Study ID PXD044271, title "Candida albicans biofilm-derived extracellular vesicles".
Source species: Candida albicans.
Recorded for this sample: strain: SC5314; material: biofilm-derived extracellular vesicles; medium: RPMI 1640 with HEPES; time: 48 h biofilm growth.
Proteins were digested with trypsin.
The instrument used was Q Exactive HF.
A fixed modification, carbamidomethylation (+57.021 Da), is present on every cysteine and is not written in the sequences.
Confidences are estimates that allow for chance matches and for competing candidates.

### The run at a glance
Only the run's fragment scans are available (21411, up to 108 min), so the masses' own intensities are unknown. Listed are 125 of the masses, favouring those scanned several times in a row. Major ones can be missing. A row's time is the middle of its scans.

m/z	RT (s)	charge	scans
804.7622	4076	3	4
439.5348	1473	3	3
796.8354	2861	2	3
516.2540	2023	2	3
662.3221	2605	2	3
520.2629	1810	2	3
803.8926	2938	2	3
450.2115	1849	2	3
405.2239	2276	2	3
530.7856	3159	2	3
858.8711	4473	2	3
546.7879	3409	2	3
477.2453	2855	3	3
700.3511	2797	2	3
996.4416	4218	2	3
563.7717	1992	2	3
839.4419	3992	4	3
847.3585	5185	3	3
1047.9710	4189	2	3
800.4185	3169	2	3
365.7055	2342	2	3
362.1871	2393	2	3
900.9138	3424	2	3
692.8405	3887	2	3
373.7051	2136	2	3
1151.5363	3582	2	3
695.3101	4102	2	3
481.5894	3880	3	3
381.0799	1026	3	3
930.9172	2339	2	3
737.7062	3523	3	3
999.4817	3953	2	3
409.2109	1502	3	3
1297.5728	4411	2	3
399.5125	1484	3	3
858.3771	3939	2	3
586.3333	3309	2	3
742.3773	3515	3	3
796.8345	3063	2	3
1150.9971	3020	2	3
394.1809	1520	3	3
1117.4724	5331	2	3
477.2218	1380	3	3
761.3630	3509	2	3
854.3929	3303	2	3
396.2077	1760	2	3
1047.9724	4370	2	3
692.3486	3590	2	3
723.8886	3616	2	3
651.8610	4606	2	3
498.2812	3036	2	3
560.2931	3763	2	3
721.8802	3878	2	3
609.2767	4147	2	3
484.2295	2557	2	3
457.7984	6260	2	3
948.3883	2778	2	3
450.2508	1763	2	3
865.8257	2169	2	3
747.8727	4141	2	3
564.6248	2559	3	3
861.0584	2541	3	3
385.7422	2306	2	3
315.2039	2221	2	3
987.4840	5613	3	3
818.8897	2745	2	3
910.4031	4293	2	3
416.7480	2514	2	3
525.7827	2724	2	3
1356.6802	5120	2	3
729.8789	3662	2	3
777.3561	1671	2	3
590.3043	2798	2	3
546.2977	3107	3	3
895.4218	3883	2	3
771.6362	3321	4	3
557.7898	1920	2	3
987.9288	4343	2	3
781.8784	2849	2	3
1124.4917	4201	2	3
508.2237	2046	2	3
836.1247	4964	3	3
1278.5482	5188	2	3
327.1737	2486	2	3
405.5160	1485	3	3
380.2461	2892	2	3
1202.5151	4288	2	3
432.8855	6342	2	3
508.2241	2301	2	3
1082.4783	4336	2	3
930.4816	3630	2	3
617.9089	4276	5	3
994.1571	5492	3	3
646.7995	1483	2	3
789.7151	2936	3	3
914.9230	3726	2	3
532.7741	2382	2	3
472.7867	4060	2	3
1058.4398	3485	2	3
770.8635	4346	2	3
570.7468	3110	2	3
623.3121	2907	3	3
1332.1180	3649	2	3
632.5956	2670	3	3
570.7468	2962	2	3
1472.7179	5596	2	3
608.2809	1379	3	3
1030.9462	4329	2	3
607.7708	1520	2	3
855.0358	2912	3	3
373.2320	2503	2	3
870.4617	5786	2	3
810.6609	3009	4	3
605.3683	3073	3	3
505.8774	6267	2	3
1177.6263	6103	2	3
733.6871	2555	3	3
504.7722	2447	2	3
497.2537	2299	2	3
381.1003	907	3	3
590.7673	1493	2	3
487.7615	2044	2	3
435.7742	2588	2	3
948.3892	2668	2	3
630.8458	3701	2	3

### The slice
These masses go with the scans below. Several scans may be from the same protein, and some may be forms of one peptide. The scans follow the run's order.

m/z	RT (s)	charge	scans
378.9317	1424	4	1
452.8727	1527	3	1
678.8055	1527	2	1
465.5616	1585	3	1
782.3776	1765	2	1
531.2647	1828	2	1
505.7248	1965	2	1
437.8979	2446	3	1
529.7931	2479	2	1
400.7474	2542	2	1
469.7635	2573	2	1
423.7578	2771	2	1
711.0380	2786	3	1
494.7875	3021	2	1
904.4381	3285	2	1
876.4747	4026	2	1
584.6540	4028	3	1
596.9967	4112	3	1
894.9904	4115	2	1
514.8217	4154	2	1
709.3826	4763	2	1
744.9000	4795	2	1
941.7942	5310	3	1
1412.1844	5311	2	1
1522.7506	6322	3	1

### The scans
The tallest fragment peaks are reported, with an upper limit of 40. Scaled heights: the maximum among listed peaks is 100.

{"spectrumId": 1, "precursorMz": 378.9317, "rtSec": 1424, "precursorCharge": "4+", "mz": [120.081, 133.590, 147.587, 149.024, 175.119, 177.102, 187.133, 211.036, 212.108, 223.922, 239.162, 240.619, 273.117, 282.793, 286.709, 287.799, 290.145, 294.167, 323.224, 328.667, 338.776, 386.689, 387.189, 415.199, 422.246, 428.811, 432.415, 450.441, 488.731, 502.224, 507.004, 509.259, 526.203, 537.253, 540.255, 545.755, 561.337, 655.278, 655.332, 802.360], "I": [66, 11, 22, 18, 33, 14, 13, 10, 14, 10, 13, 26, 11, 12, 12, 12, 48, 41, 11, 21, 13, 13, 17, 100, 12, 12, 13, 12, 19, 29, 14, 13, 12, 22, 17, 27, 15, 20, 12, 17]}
Assigned peaks:
* 175.119 = y1
* 290.145 = y2
* 502.224 = y4
* 386.689 = y7 2+
* 415.199 = y8 2+
* 488.731 = y9 2+
* 545.755 = y11 2+
* 294.167 = b2
* 147.587 = b2 2+
* 212.108 = b3 2+
* 240.619 = b4 2+
* 537.253 = b5
* 273.117 = y2-NH3
* 509.259 = a5
* 120.081 = imm F
Interpretation: RHEGGFGGGRPDDR
Estimated confidence: 99%
Other possibilities: nothing close

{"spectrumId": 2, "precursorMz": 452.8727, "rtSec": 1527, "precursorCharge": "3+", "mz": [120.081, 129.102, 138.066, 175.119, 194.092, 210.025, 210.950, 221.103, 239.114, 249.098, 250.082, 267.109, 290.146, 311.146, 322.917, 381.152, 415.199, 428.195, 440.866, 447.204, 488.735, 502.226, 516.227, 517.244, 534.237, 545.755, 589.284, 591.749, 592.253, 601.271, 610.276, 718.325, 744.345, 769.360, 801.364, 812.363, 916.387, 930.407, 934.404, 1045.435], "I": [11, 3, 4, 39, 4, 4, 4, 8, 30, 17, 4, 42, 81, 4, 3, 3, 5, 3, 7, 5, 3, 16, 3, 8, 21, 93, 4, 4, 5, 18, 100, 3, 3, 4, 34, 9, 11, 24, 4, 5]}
Against scan 1, the neutral mass is about 156.10 Da lighter. Shared peaks include that scan's y1, y2, y4, y8 2+, y9 2+ and y11 2+. Shifted by that mass: scan 1's b5 to 381.152 (b4 here).
Assigned peaks:
* 175.119 = y1
* 290.146 = y2
* 502.226 = y4
* 415.199 = y8 2+
* 488.735 = y9 2+
* 517.244 = y10 2+
* 545.755 = y11 2+
* 610.276 = y12 2+
* 267.109 = b2
* 381.152 = b4
* 428.195 = b9 2+
* 534.237 = b11 2+
* 591.749 = b12 2+
* 812.363 = y8-NH3
* 601.271 = y12-H2O 2+
* 249.098 = b2-H2O
* 239.114 = a2
* 120.081 = imm F
* 592.253 = b12 2+ iso1
Interpretation: HEGGFGGGRPDDR
Estimated confidence: 99%
Other possibilities: nothing close

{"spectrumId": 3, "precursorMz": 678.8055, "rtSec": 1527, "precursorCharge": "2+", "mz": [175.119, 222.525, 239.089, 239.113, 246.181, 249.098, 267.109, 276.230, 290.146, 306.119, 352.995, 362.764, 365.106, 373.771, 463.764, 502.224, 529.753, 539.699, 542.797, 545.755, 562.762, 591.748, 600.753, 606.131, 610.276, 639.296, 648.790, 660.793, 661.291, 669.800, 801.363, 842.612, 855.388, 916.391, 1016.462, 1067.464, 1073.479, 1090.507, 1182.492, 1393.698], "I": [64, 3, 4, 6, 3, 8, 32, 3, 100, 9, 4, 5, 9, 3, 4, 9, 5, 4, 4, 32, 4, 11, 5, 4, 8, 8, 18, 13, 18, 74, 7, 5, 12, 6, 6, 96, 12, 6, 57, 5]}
The same neutral mass as scan 2, at another charge and at about the same time. Shared peaks include that scan's b2, b12 2+, y1, y2, y4, y11 2+ and y12 2+.
Assigned peaks:
* 175.119 = y1
* 290.146 = y2
* 502.224 = y4
* 1090.507 = y11
* 545.755 = y11 2+
* 610.276 = y12 2+
* 267.109 = b2
* 855.388 = b9
* 1067.464 = b11
* 1182.492 = b12
* 591.748 = b12 2+
* 1016.462 = y10-NH3
* 1073.479 = y11-NH3
* 249.098 = b2-H2O
* 306.119 = b3-H2O
* 239.113 = a2
* 669.800 = p-H2O 2+
Interpretation: HEGGFGGGRPDDR
Estimated confidence: 90%
Other possibilities: nothing close

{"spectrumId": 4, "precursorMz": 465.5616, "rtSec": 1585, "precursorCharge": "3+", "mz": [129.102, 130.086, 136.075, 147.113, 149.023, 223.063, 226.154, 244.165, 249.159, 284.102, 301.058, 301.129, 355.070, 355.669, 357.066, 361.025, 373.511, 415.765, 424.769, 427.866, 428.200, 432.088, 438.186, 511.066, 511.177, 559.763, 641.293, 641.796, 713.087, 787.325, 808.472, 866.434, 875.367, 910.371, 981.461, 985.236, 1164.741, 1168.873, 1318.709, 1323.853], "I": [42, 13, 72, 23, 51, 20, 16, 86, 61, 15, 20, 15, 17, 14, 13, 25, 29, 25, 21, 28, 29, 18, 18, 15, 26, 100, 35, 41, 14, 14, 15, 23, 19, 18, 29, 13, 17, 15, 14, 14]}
Assigned peaks:
* 147.113 = y1
* 244.165 = y2
* 866.434 = y7
* 981.461 = y8
* 559.763 = y9 2+
* 373.511 = y9 3+
* 641.293 = y10 2+
* 427.866 = y10 3+
* 787.325 = b6
* 129.102 = y1-H2O
* 130.086 = y1-NH3
* 226.154 = y2-H2O
* 249.159 = a2
* 301.129 = int. YH
* 511.177 = int. HDEE
* 136.075 = imm Y
* 428.200 = y10 3+ iso1
* 641.796 = y10 2+ iso1
Interpretation: IYHDEEHVQPK
Estimated confidence: 99%
Other possibilities: nothing close

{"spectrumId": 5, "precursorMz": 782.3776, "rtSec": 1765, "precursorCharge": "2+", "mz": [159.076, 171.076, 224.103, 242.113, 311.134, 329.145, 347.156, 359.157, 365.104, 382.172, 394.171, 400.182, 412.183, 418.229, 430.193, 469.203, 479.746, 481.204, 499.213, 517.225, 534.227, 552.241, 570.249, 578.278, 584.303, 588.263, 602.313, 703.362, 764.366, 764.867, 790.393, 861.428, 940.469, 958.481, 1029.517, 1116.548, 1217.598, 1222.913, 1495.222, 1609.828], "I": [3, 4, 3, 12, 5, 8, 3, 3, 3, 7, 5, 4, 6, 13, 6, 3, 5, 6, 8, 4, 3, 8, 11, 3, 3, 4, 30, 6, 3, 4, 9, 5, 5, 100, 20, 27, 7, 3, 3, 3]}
Assigned peaks:
* 418.229 = y4
* 602.313 = y6
* 703.362 = y7
* 790.393 = y8
* 861.428 = y9
* 958.481 = y10
* 479.746 = y10 2+
* 1029.517 = y11
* 1116.548 = y12
* 1217.598 = y13
* 159.076 = b2
* 347.156 = b4
* 584.303 = y6-H2O
* 940.469 = y10-H2O
* 242.113 = b3-H2O
* 329.145 = b4-H2O
* 430.193 = b5-H2O
* 517.225 = b6-H2O
* 588.263 = b7-H2O
* 359.157 = int. SPSS
Interpretation: ASTSTSAPASTPSPSSK
Estimated confidence: 99%
Other possibilities: nothing close

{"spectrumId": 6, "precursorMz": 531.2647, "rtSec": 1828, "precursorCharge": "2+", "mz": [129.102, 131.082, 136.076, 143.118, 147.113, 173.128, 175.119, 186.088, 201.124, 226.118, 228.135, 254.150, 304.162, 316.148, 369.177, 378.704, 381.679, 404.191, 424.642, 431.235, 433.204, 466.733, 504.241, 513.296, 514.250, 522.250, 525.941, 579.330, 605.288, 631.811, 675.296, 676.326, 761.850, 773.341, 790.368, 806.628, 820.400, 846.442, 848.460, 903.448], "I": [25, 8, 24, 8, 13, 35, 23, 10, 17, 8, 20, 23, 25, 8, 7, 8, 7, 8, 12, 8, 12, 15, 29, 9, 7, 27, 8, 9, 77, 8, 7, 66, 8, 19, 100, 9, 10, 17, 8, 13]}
Assigned peaks:
* 175.119 = y1
* 304.162 = y2
* 433.204 = y3
* 504.241 = y4
* 605.288 = y5
* 676.326 = y6
* 790.368 = y7
* 903.448 = y8
* 773.341 = y7-NH3
* 254.150 = b3-H2O
* 369.177 = b4-NH3
* 131.082 = a2
* 173.128 = int. SL-CO
* 186.088 = int. NA
* 201.124 = int. SL
* 228.135 = int. LN
Interpretation: ASLNATAEER
Estimated confidence: 99%
Other possibilities: nothing close

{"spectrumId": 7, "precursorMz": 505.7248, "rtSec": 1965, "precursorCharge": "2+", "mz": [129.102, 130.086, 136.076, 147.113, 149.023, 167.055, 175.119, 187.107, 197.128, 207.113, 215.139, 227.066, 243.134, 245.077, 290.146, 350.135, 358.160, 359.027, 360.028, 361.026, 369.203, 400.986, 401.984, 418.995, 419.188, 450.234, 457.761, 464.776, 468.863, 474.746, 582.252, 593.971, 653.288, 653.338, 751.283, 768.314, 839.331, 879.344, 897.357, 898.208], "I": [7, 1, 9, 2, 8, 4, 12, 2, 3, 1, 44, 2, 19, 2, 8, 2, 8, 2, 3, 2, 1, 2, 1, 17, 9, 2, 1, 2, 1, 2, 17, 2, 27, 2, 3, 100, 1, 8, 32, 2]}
Assigned peaks:
* 175.119 = y1
* 290.146 = y2
* 419.188 = y3
* 582.252 = y4
* 653.288 = y5
* 768.314 = y6
* 897.357 = y7
* 243.134 = b2
* 358.160 = b3
* 751.283 = y6-NH3
* 879.344 = y7-H2O
* 215.139 = a2
* 227.066 = int. ED-H2O
* 245.077 = int. ED
* 350.135 = int. DAY
* 136.076 = imm Y
Interpretation: LEDAYEDR
Estimated confidence: 99%
Other possibilities: nothing close

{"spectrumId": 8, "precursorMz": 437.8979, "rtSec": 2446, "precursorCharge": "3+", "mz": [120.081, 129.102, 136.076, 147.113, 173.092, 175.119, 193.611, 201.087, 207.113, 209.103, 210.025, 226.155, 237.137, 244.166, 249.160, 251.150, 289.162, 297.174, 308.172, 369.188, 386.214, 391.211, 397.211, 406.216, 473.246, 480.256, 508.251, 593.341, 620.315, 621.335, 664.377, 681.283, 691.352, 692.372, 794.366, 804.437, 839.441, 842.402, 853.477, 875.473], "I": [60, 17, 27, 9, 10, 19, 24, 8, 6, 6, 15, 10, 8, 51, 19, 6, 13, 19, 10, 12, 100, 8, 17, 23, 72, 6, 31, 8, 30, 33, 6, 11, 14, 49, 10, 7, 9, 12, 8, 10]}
Assigned peaks:
* 175.119 = y1
* 289.162 = y2
* 386.214 = y3
* 193.611 = y3 2+
* 473.246 = y4
* 620.315 = y5
* 691.352 = y6
* 804.437 = y7
* 875.473 = y8
* 201.087 = b2
* 508.251 = b5
* 621.335 = b6
* 692.372 = b7
* 839.441 = b8
* 369.188 = y3-NH3
* 173.092 = a2
* 480.256 = a5
* 593.341 = a6
* 664.377 = a7
* 209.103 = int. HA
* 237.137 = int. VH
* 308.172 = int. VHA
* 120.081 = imm F
Interpretation: AEVHALAFSPNR
Estimated confidence: 99%
Other possibilities: nothing close

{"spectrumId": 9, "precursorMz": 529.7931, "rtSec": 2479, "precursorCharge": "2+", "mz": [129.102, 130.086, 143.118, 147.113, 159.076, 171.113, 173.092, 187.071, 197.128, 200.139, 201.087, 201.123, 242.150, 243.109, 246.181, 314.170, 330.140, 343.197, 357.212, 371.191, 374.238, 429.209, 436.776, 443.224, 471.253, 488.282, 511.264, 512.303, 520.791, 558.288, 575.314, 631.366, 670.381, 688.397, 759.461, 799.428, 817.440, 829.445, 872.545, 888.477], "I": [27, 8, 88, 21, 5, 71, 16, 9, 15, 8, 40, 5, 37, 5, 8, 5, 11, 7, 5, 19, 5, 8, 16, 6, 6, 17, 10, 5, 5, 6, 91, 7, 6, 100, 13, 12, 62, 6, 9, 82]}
Assigned peaks:
* 147.113 = y1
* 246.181 = y2
* 374.238 = y3
* 488.282 = y4
* 575.314 = y5
* 688.397 = y6
* 817.440 = y7
* 888.477 = y8
* 171.113 = b2
* 242.150 = b3
* 371.191 = b4
* 129.102 = y1-H2O
* 130.086 = y1-NH3
* 357.212 = y3-NH3
* 471.253 = y4-NH3
* 558.288 = y5-NH3
* 670.381 = y6-H2O
* 799.428 = y7-H2O
* 143.118 = a2
* 343.197 = a4
* 520.791 = p-H2O 2+
* 173.092 = int. AE-CO
* 201.087 = int. AE
* 201.123 = int. IS
* 243.109 = int. NQ
* 314.170 = int. LAE
* 330.140 = int. SNQ
* 429.209 = int. SNQV
* 443.224 = int. ISNQ
Interpretation: GLAEISNQVK
Estimated confidence: 99%
Other possibilities: nothing close

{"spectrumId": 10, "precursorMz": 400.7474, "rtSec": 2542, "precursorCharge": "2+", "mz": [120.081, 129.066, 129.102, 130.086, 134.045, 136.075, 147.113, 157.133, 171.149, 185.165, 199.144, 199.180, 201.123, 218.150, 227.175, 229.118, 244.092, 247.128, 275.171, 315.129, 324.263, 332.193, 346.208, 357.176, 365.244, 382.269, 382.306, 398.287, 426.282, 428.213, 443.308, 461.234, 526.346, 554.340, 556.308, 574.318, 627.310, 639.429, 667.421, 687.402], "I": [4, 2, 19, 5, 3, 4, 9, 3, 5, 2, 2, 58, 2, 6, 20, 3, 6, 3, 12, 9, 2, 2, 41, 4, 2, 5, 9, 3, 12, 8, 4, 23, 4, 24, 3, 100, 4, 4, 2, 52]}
Assigned peaks:
* 147.113 = y1
* 218.150 = y2
* 275.171 = y3
* 346.208 = y4
* 461.234 = y5
* 574.318 = y6
* 687.402 = y7
* 227.175 = b2
* 129.102 = y1-H2O
* 130.086 = y1-NH3
* 201.123 = y2-NH3
* 556.308 = y6-H2O
* 199.180 = a2
* 129.066 = int. AG
* 229.118 = int. LD
* 244.092 = int. DAG
* 315.129 = int. DAGA
* 357.176 = int. LDAG
Interpretation: ILLDAGAK
Estimated confidence: 99%
Other possibilities: nothing close

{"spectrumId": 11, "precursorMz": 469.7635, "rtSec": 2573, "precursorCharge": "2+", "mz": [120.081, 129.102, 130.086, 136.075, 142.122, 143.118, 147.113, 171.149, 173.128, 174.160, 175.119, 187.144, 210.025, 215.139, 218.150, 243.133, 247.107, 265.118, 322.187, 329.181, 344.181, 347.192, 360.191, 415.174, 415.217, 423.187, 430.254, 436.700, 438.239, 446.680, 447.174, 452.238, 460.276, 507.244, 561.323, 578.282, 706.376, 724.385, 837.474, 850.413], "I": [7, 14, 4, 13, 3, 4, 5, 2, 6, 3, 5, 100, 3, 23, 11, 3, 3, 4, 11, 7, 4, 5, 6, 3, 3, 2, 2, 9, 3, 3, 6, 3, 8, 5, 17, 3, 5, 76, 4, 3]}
Assigned peaks:
* 147.113 = y1
* 218.150 = y2
* 347.192 = y3
* 460.276 = y4
* 561.323 = y5
* 724.385 = y6
* 837.474 = y7
* 215.139 = b2
* 129.102 = y1-H2O
* 130.086 = y1-NH3
* 329.181 = y3-H2O
* 706.376 = y6-H2O
* 360.191 = b3-H2O
* 187.144 = a2
* 243.133 = int. LE
* 247.107 = int. YT-H2O
* 265.118 = int. YT
* 344.181 = int. TLE
* 415.217 = int. TLEA
* 507.244 = int. YTLE
* 136.075 = imm Y
Interpretation: TLYTLEAK
Estimated confidence: 99%
Other possibilities: nothing close

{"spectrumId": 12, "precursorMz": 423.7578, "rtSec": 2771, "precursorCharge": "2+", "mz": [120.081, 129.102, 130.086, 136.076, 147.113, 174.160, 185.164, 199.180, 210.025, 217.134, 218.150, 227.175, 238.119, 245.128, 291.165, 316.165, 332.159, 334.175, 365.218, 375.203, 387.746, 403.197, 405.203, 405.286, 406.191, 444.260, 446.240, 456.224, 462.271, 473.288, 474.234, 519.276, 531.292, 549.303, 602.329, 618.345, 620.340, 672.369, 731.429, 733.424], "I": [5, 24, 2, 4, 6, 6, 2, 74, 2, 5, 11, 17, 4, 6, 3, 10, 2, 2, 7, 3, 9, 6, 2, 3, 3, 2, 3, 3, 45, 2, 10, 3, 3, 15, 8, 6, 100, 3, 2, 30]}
Assigned peaks:
* 147.113 = y1
* 218.150 = y2
* 365.218 = y3
* 462.271 = y4
* 549.303 = y5
* 620.340 = y6
* 733.424 = y7
* 227.175 = b2
* 129.102 = y1-H2O
* 130.086 = y1-NH3
* 444.260 = y4-H2O
* 531.292 = y5-H2O
* 602.329 = y6-H2O
* 199.180 = a2
* 217.134 = int. PF-CO
* 245.128 = int. PF
* 316.165 = int. PFA
* 332.159 = int. SPF
* 403.197 = int. ASPF
* 120.081 = imm F
Interpretation: IIASPFAK
Estimated confidence: 99%
Other possibilities: nothing close

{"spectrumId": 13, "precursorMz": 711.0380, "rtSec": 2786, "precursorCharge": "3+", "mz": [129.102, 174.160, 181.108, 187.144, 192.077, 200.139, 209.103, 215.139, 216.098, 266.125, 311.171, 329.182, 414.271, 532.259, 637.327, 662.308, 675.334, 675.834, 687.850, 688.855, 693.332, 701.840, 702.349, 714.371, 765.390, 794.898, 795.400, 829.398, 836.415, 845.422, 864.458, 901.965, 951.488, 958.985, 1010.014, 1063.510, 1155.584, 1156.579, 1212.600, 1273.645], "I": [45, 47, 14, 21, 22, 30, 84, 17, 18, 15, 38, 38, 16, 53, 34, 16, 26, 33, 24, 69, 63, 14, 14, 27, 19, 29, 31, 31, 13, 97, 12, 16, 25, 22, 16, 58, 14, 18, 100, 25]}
Assigned peaks: none made
Interpretation: none found

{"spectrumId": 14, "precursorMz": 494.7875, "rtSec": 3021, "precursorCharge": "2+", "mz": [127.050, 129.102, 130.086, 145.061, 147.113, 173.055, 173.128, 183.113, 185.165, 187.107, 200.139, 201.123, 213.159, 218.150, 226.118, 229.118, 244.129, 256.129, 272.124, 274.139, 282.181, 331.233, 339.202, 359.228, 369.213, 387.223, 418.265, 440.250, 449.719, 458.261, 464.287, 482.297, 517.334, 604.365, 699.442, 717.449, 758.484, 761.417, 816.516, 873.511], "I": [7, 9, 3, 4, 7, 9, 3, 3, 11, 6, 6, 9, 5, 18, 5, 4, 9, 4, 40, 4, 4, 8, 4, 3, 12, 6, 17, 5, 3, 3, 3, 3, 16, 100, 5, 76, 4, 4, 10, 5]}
Assigned peaks:
* 147.113 = y1
* 218.150 = y2
* 331.233 = y3
* 418.265 = y4
* 517.334 = y5
* 604.365 = y6
* 717.449 = y7
* 359.228 = y7 2+
* 816.516 = y8
* 173.055 = b2
* 272.124 = b3
* 129.102 = y1-H2O
* 130.086 = y1-NH3
* 200.139 = y2-H2O
* 201.123 = y2-NH3
* 699.442 = y7-H2O
* 145.061 = a2
* 244.129 = a3
* 185.165 = int. VL-CO
* 187.107 = int. SV
* 213.159 = int. VL
* 256.129 = int. SVS-H2O
* 274.139 = int. SVS
* 387.223 = int. LSVS
Interpretation: GDVLSVSIAK
Estimated confidence: 99%
Other possibilities: nothing close

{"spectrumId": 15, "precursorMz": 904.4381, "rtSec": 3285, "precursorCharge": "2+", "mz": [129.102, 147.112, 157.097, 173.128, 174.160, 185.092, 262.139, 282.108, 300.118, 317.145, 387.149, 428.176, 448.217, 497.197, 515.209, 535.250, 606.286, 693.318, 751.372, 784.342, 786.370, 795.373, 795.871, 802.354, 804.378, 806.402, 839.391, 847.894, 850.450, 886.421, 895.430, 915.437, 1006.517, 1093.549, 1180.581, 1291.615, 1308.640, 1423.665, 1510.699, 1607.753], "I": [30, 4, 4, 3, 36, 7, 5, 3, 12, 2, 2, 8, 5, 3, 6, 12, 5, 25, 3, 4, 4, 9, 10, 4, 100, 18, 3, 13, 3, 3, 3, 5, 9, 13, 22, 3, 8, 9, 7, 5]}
Assigned peaks:
* 147.112 = y1
* 262.139 = y2
* 448.217 = y3
* 535.250 = y4
* 606.286 = y5
* 693.318 = y6
* 806.402 = y7
* 1006.517 = y9
* 1093.549 = y10
* 1180.581 = y11
* 1308.640 = y12
* 1423.665 = y13
* 1510.699 = y14
* 1607.753 = y15
* 804.378 = y15 2+
* 847.894 = y16 2+
* 802.354 = b8
* 129.102 = y1-H2O
* 1291.615 = y12-NH3
* 795.373 = y15-H2O 2+
* 795.871 = y15-NH3 2+
* 784.342 = b8-H2O
* 173.128 = a2
* 895.430 = p-H2O 2+
* 157.097 = int. SP-CO
* 185.092 = int. SP
* 282.108 = int. PSD-H2O
* 300.118 = int. PSD
* 387.149 = int. SPSD
* 428.176 = int. PSDQ
* 515.209 = int. PSDQS
Interpretation: ISPSDQSSTVISASWDK
Estimated confidence: 99%
Other possibilities: nothing close

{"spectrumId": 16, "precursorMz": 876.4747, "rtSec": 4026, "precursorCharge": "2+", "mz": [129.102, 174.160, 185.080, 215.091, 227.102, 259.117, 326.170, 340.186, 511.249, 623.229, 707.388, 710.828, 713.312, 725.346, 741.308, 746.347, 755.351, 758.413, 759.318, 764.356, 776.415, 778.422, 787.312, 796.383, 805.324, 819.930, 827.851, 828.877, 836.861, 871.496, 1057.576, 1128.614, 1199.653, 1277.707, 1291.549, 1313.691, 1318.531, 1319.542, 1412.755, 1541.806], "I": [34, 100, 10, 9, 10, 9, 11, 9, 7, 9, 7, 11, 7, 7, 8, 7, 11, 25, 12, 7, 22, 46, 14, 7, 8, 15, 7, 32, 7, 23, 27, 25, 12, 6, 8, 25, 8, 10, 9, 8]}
Assigned peaks:
* 758.413 = y7
* 871.496 = y8
* 1057.576 = y9
* 1128.614 = y10
* 1199.653 = y11
* 1313.691 = y12
* 1412.755 = y13
* 1541.806 = y14
* 819.930 = y15 2+
* 340.186 = b3
* 326.170 = int. PEV
* 511.249 = int. PEVNA
Interpretation: IPEVNAAWLGEQGVIR
Estimated confidence: 99%
Other possibilities: nothing close

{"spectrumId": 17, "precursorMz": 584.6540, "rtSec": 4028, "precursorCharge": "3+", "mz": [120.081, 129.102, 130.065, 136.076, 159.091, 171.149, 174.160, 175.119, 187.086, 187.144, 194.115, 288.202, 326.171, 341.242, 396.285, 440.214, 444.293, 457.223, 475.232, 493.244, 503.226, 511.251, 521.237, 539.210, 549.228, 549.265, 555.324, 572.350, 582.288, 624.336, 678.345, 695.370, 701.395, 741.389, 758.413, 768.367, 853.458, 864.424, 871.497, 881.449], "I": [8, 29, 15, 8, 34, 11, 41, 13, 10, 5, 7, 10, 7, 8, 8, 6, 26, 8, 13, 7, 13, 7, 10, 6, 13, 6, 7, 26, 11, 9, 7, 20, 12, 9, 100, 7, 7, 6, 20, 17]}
Assigned peaks:
* 175.119 = y1
* 288.202 = y2
* 444.293 = y4
* 572.350 = y5
* 701.395 = y6
* 758.413 = y7
* 871.497 = y8
* 624.336 = b6
* 695.370 = b7
* 881.449 = b8
* 555.324 = y5-NH3
* 741.389 = y7-NH3
* 678.345 = b7-NH3
* 864.424 = b8-NH3
* 853.458 = a8
* 326.171 = int. PEV
* 440.214 = int. PEVN
* 511.251 = int. PEVNA
* 582.288 = int. PEVNAA
* 159.091 = imm W
Interpretation: IPEVNAAWLGEQGVIR
Estimated confidence: 99%
Other possibilities: nothing close

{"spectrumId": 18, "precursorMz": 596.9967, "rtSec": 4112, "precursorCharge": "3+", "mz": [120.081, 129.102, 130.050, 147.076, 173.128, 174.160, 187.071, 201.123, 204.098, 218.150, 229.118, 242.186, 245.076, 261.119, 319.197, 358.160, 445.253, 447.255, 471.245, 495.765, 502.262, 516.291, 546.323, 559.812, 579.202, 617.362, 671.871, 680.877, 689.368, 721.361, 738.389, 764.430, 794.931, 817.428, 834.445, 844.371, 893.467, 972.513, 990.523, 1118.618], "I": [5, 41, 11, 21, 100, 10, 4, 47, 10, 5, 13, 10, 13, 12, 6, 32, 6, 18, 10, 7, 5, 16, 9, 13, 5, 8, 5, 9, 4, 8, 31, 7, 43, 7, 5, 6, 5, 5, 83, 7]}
Assigned peaks:
* 218.150 = y2
* 319.197 = y3
* 447.255 = y5
* 546.323 = y6
* 617.362 = y7
* 764.430 = y8
* 893.467 = y9
* 990.523 = y10
* 495.765 = y10 2+
* 1118.618 = y11
* 559.812 = y11 2+
* 680.877 = y13 2+
* 738.389 = y14 2+
* 794.931 = y15 2+
* 201.123 = b2
* 671.871 = b12 2+
* 129.102 = y1-H2O
* 972.513 = y10-H2O
* 173.128 = a2
* 229.118 = int. LD
* 242.186 = int. LK
* 245.076 = int. DE
* 358.160 = int. LDE
* 471.245 = int. LLDE
* 502.262 = int. KPEF
* 120.081 = imm F
Interpretation: SLLDELKPEFAVGATAK
Estimated confidence: 99%
Other possibilities: nothing close

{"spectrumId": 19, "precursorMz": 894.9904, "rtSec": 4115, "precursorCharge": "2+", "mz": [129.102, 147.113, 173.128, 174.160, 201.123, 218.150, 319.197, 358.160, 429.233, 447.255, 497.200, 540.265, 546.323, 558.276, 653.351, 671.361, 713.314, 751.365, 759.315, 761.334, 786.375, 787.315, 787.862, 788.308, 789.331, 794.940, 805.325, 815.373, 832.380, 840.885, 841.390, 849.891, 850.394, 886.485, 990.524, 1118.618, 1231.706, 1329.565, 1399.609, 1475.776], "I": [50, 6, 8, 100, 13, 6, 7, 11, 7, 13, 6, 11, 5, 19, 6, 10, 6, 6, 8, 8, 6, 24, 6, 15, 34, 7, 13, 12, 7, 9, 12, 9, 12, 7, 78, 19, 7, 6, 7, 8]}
Same neutral mass as scan 18, at another charge and at about the same time. The peaks in common include scan 18's b2, y2, y3, y5, y6, y10 and y11.
Assigned peaks:
* 147.113 = y1
* 218.150 = y2
* 319.197 = y3
* 447.255 = y5
* 546.323 = y6
* 990.524 = y10
* 1118.618 = y11
* 1231.706 = y12
* 1475.776 = y14
* 201.123 = b2
* 429.233 = b4
* 558.276 = b5
* 671.361 = b6
* 129.102 = y1-H2O
* 540.265 = b5-H2O
* 653.351 = b6-H2O
* 173.128 = a2
* 358.160 = int. LDE
Interpretation: SLLDELKPEFAVGATAK
Estimated confidence: 99%
Other possibilities: nothing close

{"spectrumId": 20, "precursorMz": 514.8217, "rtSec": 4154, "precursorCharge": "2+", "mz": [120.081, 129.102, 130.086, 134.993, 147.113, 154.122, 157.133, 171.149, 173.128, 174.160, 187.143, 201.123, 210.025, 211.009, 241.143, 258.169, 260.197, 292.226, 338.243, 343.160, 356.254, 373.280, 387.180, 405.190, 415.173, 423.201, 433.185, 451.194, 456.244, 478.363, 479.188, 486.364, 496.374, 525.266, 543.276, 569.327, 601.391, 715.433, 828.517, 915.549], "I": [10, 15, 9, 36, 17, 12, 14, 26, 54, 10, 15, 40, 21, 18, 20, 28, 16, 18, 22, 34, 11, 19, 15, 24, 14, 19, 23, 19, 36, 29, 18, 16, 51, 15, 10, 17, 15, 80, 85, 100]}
Assigned peaks:
* 147.113 = y1
* 260.197 = y2
* 373.280 = y3
* 486.364 = y4
* 601.391 = y5
* 715.433 = y6
* 828.517 = y7
* 915.549 = y8
* 201.123 = b2
* 543.276 = b5
* 129.102 = y1-H2O
* 130.086 = y1-NH3
* 356.254 = y3-NH3
* 525.266 = b5-H2O
* 173.128 = a2
* 343.160 = int. IND
* 456.244 = int. INDL
Interpretation: LSINDLLIK
Estimated confidence: 99%
Other possibilities: nothing close

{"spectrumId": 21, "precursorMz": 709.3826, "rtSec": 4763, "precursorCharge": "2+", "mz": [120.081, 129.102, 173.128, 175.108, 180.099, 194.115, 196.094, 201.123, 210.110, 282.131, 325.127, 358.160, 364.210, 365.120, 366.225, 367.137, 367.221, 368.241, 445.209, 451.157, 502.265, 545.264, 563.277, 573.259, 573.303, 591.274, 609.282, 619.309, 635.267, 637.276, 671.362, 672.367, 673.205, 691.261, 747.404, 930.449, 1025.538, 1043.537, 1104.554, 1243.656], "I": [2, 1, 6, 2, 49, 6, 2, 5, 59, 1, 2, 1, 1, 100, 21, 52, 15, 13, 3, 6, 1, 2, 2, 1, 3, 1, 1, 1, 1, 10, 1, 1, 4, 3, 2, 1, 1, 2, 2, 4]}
Against scan 19, the neutral mass is about 371.22 Da lighter. Shared peaks include that scan's b2 and b6. Moved by the same mass: that scan's y6 to 175.108 (y2 here), y10 to 619.309 (y6 here), y11 to 747.404 (y7 here), y14 to 1104.554 (y10 here).
Assigned peaks:
* 175.108 = y2
* 619.309 = y6
* 747.404 = y7
* 1104.554 = y10
* 201.123 = b2
* 671.362 = b6
* 1243.656 = b11
* 173.128 = a2
* 120.081 = imm F
Interpretation: SLLDELKPEFAVG
Estimated confidence: 90%
Other possibilities: nothing close

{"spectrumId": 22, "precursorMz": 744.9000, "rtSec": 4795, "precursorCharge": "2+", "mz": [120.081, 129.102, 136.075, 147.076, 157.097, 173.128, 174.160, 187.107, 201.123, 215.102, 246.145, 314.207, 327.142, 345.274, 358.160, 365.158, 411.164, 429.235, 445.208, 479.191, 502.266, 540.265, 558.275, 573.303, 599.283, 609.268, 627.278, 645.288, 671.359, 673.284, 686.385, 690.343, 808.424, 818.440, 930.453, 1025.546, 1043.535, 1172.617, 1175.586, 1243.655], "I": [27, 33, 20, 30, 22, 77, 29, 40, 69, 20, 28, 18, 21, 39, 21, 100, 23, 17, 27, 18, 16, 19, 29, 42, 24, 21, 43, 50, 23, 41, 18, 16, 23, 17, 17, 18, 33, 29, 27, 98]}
Against scan 21, this peptide measures about 71.03 Da heavier. The peaks in common include that scan's b2, b6 and b11. Moved by the same mass: scan 21's y2 to 246.145 (y3 here), y6 to 690.343 (y7 here), y7 to 818.440 (y8 here), y10 to 1175.586 (y11 here).
Assigned peaks:
* 147.076 = y2
* 246.145 = y3
* 690.343 = y7
* 818.440 = y8
* 1175.586 = y11
* 201.123 = b2
* 314.207 = b3
* 429.235 = b4
* 558.275 = b5
* 671.359 = b6
* 1025.546 = b9
* 1172.617 = b10
* 1243.655 = b11
* 1043.535 = y10-NH3
* 540.265 = b5-H2O
* 173.128 = a2
* 129.102 = int. VG-CO
* 157.097 = int. VG
* 358.160 = int. LDE
* 445.208 = int. PEFA
* 502.266 = int. KPEF
* 120.081 = imm F
Interpretation: SLLDELKPEFAVGA
Estimated confidence: 99%
Other possibilities: nothing close

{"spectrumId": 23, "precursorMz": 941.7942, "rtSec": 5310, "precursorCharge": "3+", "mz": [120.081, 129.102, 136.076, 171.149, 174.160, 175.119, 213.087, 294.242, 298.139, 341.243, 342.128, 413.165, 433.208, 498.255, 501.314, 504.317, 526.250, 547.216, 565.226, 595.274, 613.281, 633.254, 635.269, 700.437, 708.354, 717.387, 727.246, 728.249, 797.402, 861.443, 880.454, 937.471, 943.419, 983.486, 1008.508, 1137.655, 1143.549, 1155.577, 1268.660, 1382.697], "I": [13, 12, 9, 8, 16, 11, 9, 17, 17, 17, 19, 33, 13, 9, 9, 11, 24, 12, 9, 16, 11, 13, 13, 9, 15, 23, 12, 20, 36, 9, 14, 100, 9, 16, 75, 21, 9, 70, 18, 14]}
Assigned peaks:
* 175.119 = y1
* 501.314 = y4
* 717.387 = y6
* 880.454 = y7
* 937.471 = y8
* 1008.508 = y9
* 1155.577 = y10
* 1268.660 = y11
* 1382.697 = y12
* 213.087 = b2
* 342.128 = b3
* 413.165 = b4
* 526.250 = b5
* 613.281 = b6
* 797.402 = b8
* 983.486 = b9
* 595.274 = b6-H2O
* 708.354 = b7-H2O
* 498.255 = a5
* 298.139 = int. PEA
* 120.081 = imm F
* 136.076 = imm Y
Interpretation: DPEAISLAWSADGQNLFAGYTDNVIR
Estimated confidence: 99%
Other possibilities: nothing close

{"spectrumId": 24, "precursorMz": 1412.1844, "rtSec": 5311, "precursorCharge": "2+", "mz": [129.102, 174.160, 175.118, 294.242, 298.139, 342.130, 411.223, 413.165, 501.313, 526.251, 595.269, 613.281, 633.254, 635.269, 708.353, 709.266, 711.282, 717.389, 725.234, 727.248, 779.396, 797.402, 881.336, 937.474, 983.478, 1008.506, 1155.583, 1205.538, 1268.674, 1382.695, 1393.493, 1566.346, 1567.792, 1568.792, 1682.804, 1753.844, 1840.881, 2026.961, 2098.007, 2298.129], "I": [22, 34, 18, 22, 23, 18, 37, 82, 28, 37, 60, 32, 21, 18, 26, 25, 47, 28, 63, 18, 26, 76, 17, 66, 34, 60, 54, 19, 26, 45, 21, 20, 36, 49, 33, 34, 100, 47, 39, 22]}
Same neutral mass as scan 23, at another charge and at about the same time. Shared peaks include scan 23's y1, y4, y6, y8, y9, y10, y11 and y12.
Assigned peaks:
* 175.118 = y1
* 501.313 = y4
* 717.389 = y6
* 937.474 = y8
* 1008.506 = y9
* 1155.583 = y10
* 1268.674 = y11
* 1382.695 = y12
* 1567.792 = y14
* 1682.804 = y15
* 1753.844 = y16
* 1840.881 = y17
* 2026.961 = y18
* 2098.007 = y19
* 2298.129 = y21
* 342.130 = b3
* 413.165 = b4
* 526.251 = b5
* 613.281 = b6
* 797.402 = b8
* 983.478 = b9
* 595.269 = b6-H2O
* 708.353 = b7-H2O
* 779.396 = b8-H2O
* 298.139 = int. PEA
* 411.223 = int. PEAI
* 1568.792 = y14 iso1
Interpretation: DPEAISLAWSADGQNLFAGYTDNVIR
Estimated confidence: 99%
Other possibilities: nothing close

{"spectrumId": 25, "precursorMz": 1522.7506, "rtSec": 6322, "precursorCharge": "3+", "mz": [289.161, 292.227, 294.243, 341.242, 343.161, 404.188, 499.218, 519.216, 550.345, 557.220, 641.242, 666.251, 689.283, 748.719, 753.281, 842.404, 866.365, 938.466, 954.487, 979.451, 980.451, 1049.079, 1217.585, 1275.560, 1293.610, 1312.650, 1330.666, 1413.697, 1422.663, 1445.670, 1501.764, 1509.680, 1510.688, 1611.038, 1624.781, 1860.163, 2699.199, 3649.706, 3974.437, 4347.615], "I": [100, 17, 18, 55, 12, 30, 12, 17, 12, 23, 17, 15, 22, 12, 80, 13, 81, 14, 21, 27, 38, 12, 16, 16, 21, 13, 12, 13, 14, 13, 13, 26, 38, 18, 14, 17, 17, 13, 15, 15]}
Assigned peaks: none made
Interpretation: unassigned

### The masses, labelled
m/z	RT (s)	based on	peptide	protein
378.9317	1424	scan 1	RHEGGFGGGRPDDR	RCT1
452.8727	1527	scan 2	HEGGFGGGRPDDR	RCT1
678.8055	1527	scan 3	HEGGFGGGRPDDR	RCT1
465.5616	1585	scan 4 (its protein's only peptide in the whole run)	IYHDEEHVQPK	Uncharacterized protein (Q5AD37) (rests on one peptide)
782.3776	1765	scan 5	ASTSTSAPASTPSPSSK	LAT1
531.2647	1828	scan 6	ASLNATAEER	LAT1
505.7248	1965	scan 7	LEDAYEDR	RCT1
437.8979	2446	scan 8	AEVHALAFSPNR	ASC1
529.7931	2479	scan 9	GLAEISNQVK	LAT1
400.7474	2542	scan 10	ILLDAGAK	LAT1
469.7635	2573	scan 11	TLYTLEAK	ASC1
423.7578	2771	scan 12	IIASPFAK	LAT1
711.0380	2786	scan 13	unknown	-
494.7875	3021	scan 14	GDVLSVSIAK	ASC1
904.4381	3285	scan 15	ISPSDQSSTVISASWDK	ASC1
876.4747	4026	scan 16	IPEVNAAWLGEQGVIR	LAT1
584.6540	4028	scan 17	IPEVNAAWLGEQGVIR	LAT1
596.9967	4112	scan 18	SLLDELKPEFAVGATAK	ASC1
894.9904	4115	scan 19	SLLDELKPEFAVGATAK	ASC1
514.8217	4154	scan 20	LSINDLLIK	LAT1
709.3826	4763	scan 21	SLLDELKPEFAVG	ASC1
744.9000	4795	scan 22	SLLDELKPEFAVGA	ASC1
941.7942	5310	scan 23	DPEAISLAWSADGQNLFAGYTDNVIR	ASC1
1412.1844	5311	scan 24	DPEAISLAWSADGQNLFAGYTDNVIR	ASC1
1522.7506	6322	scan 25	unknown	-

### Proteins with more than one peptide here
- Scans 1, 2, 3 and 7: 3 peptides of Rct1p (RCT1, A0A1D8PKD1). These scans cover residues 79-86 and 106-119 of its 191 residues.
- Scans 5, 6, 9, 10, 12, 16, 17 and 20: 7 peptides of Acetyltransferase component of pyruvate dehydrogenase complex (LAT1, Q5AGX8). These scans cover residues 101-108, 159-175, 182-189, 288-297, 300-308, 317-332 and 361-370 of its 477 residues.
- Scans 8, 11, 14, 15, 18, 19, 21, 22, 23 and 24: 8 peptides of Small ribosomal subunit protein RACK1 (ASC1, P83774). These scans cover residues 109-118, 157-173, 227-246 and 266-308 of its 317 residues.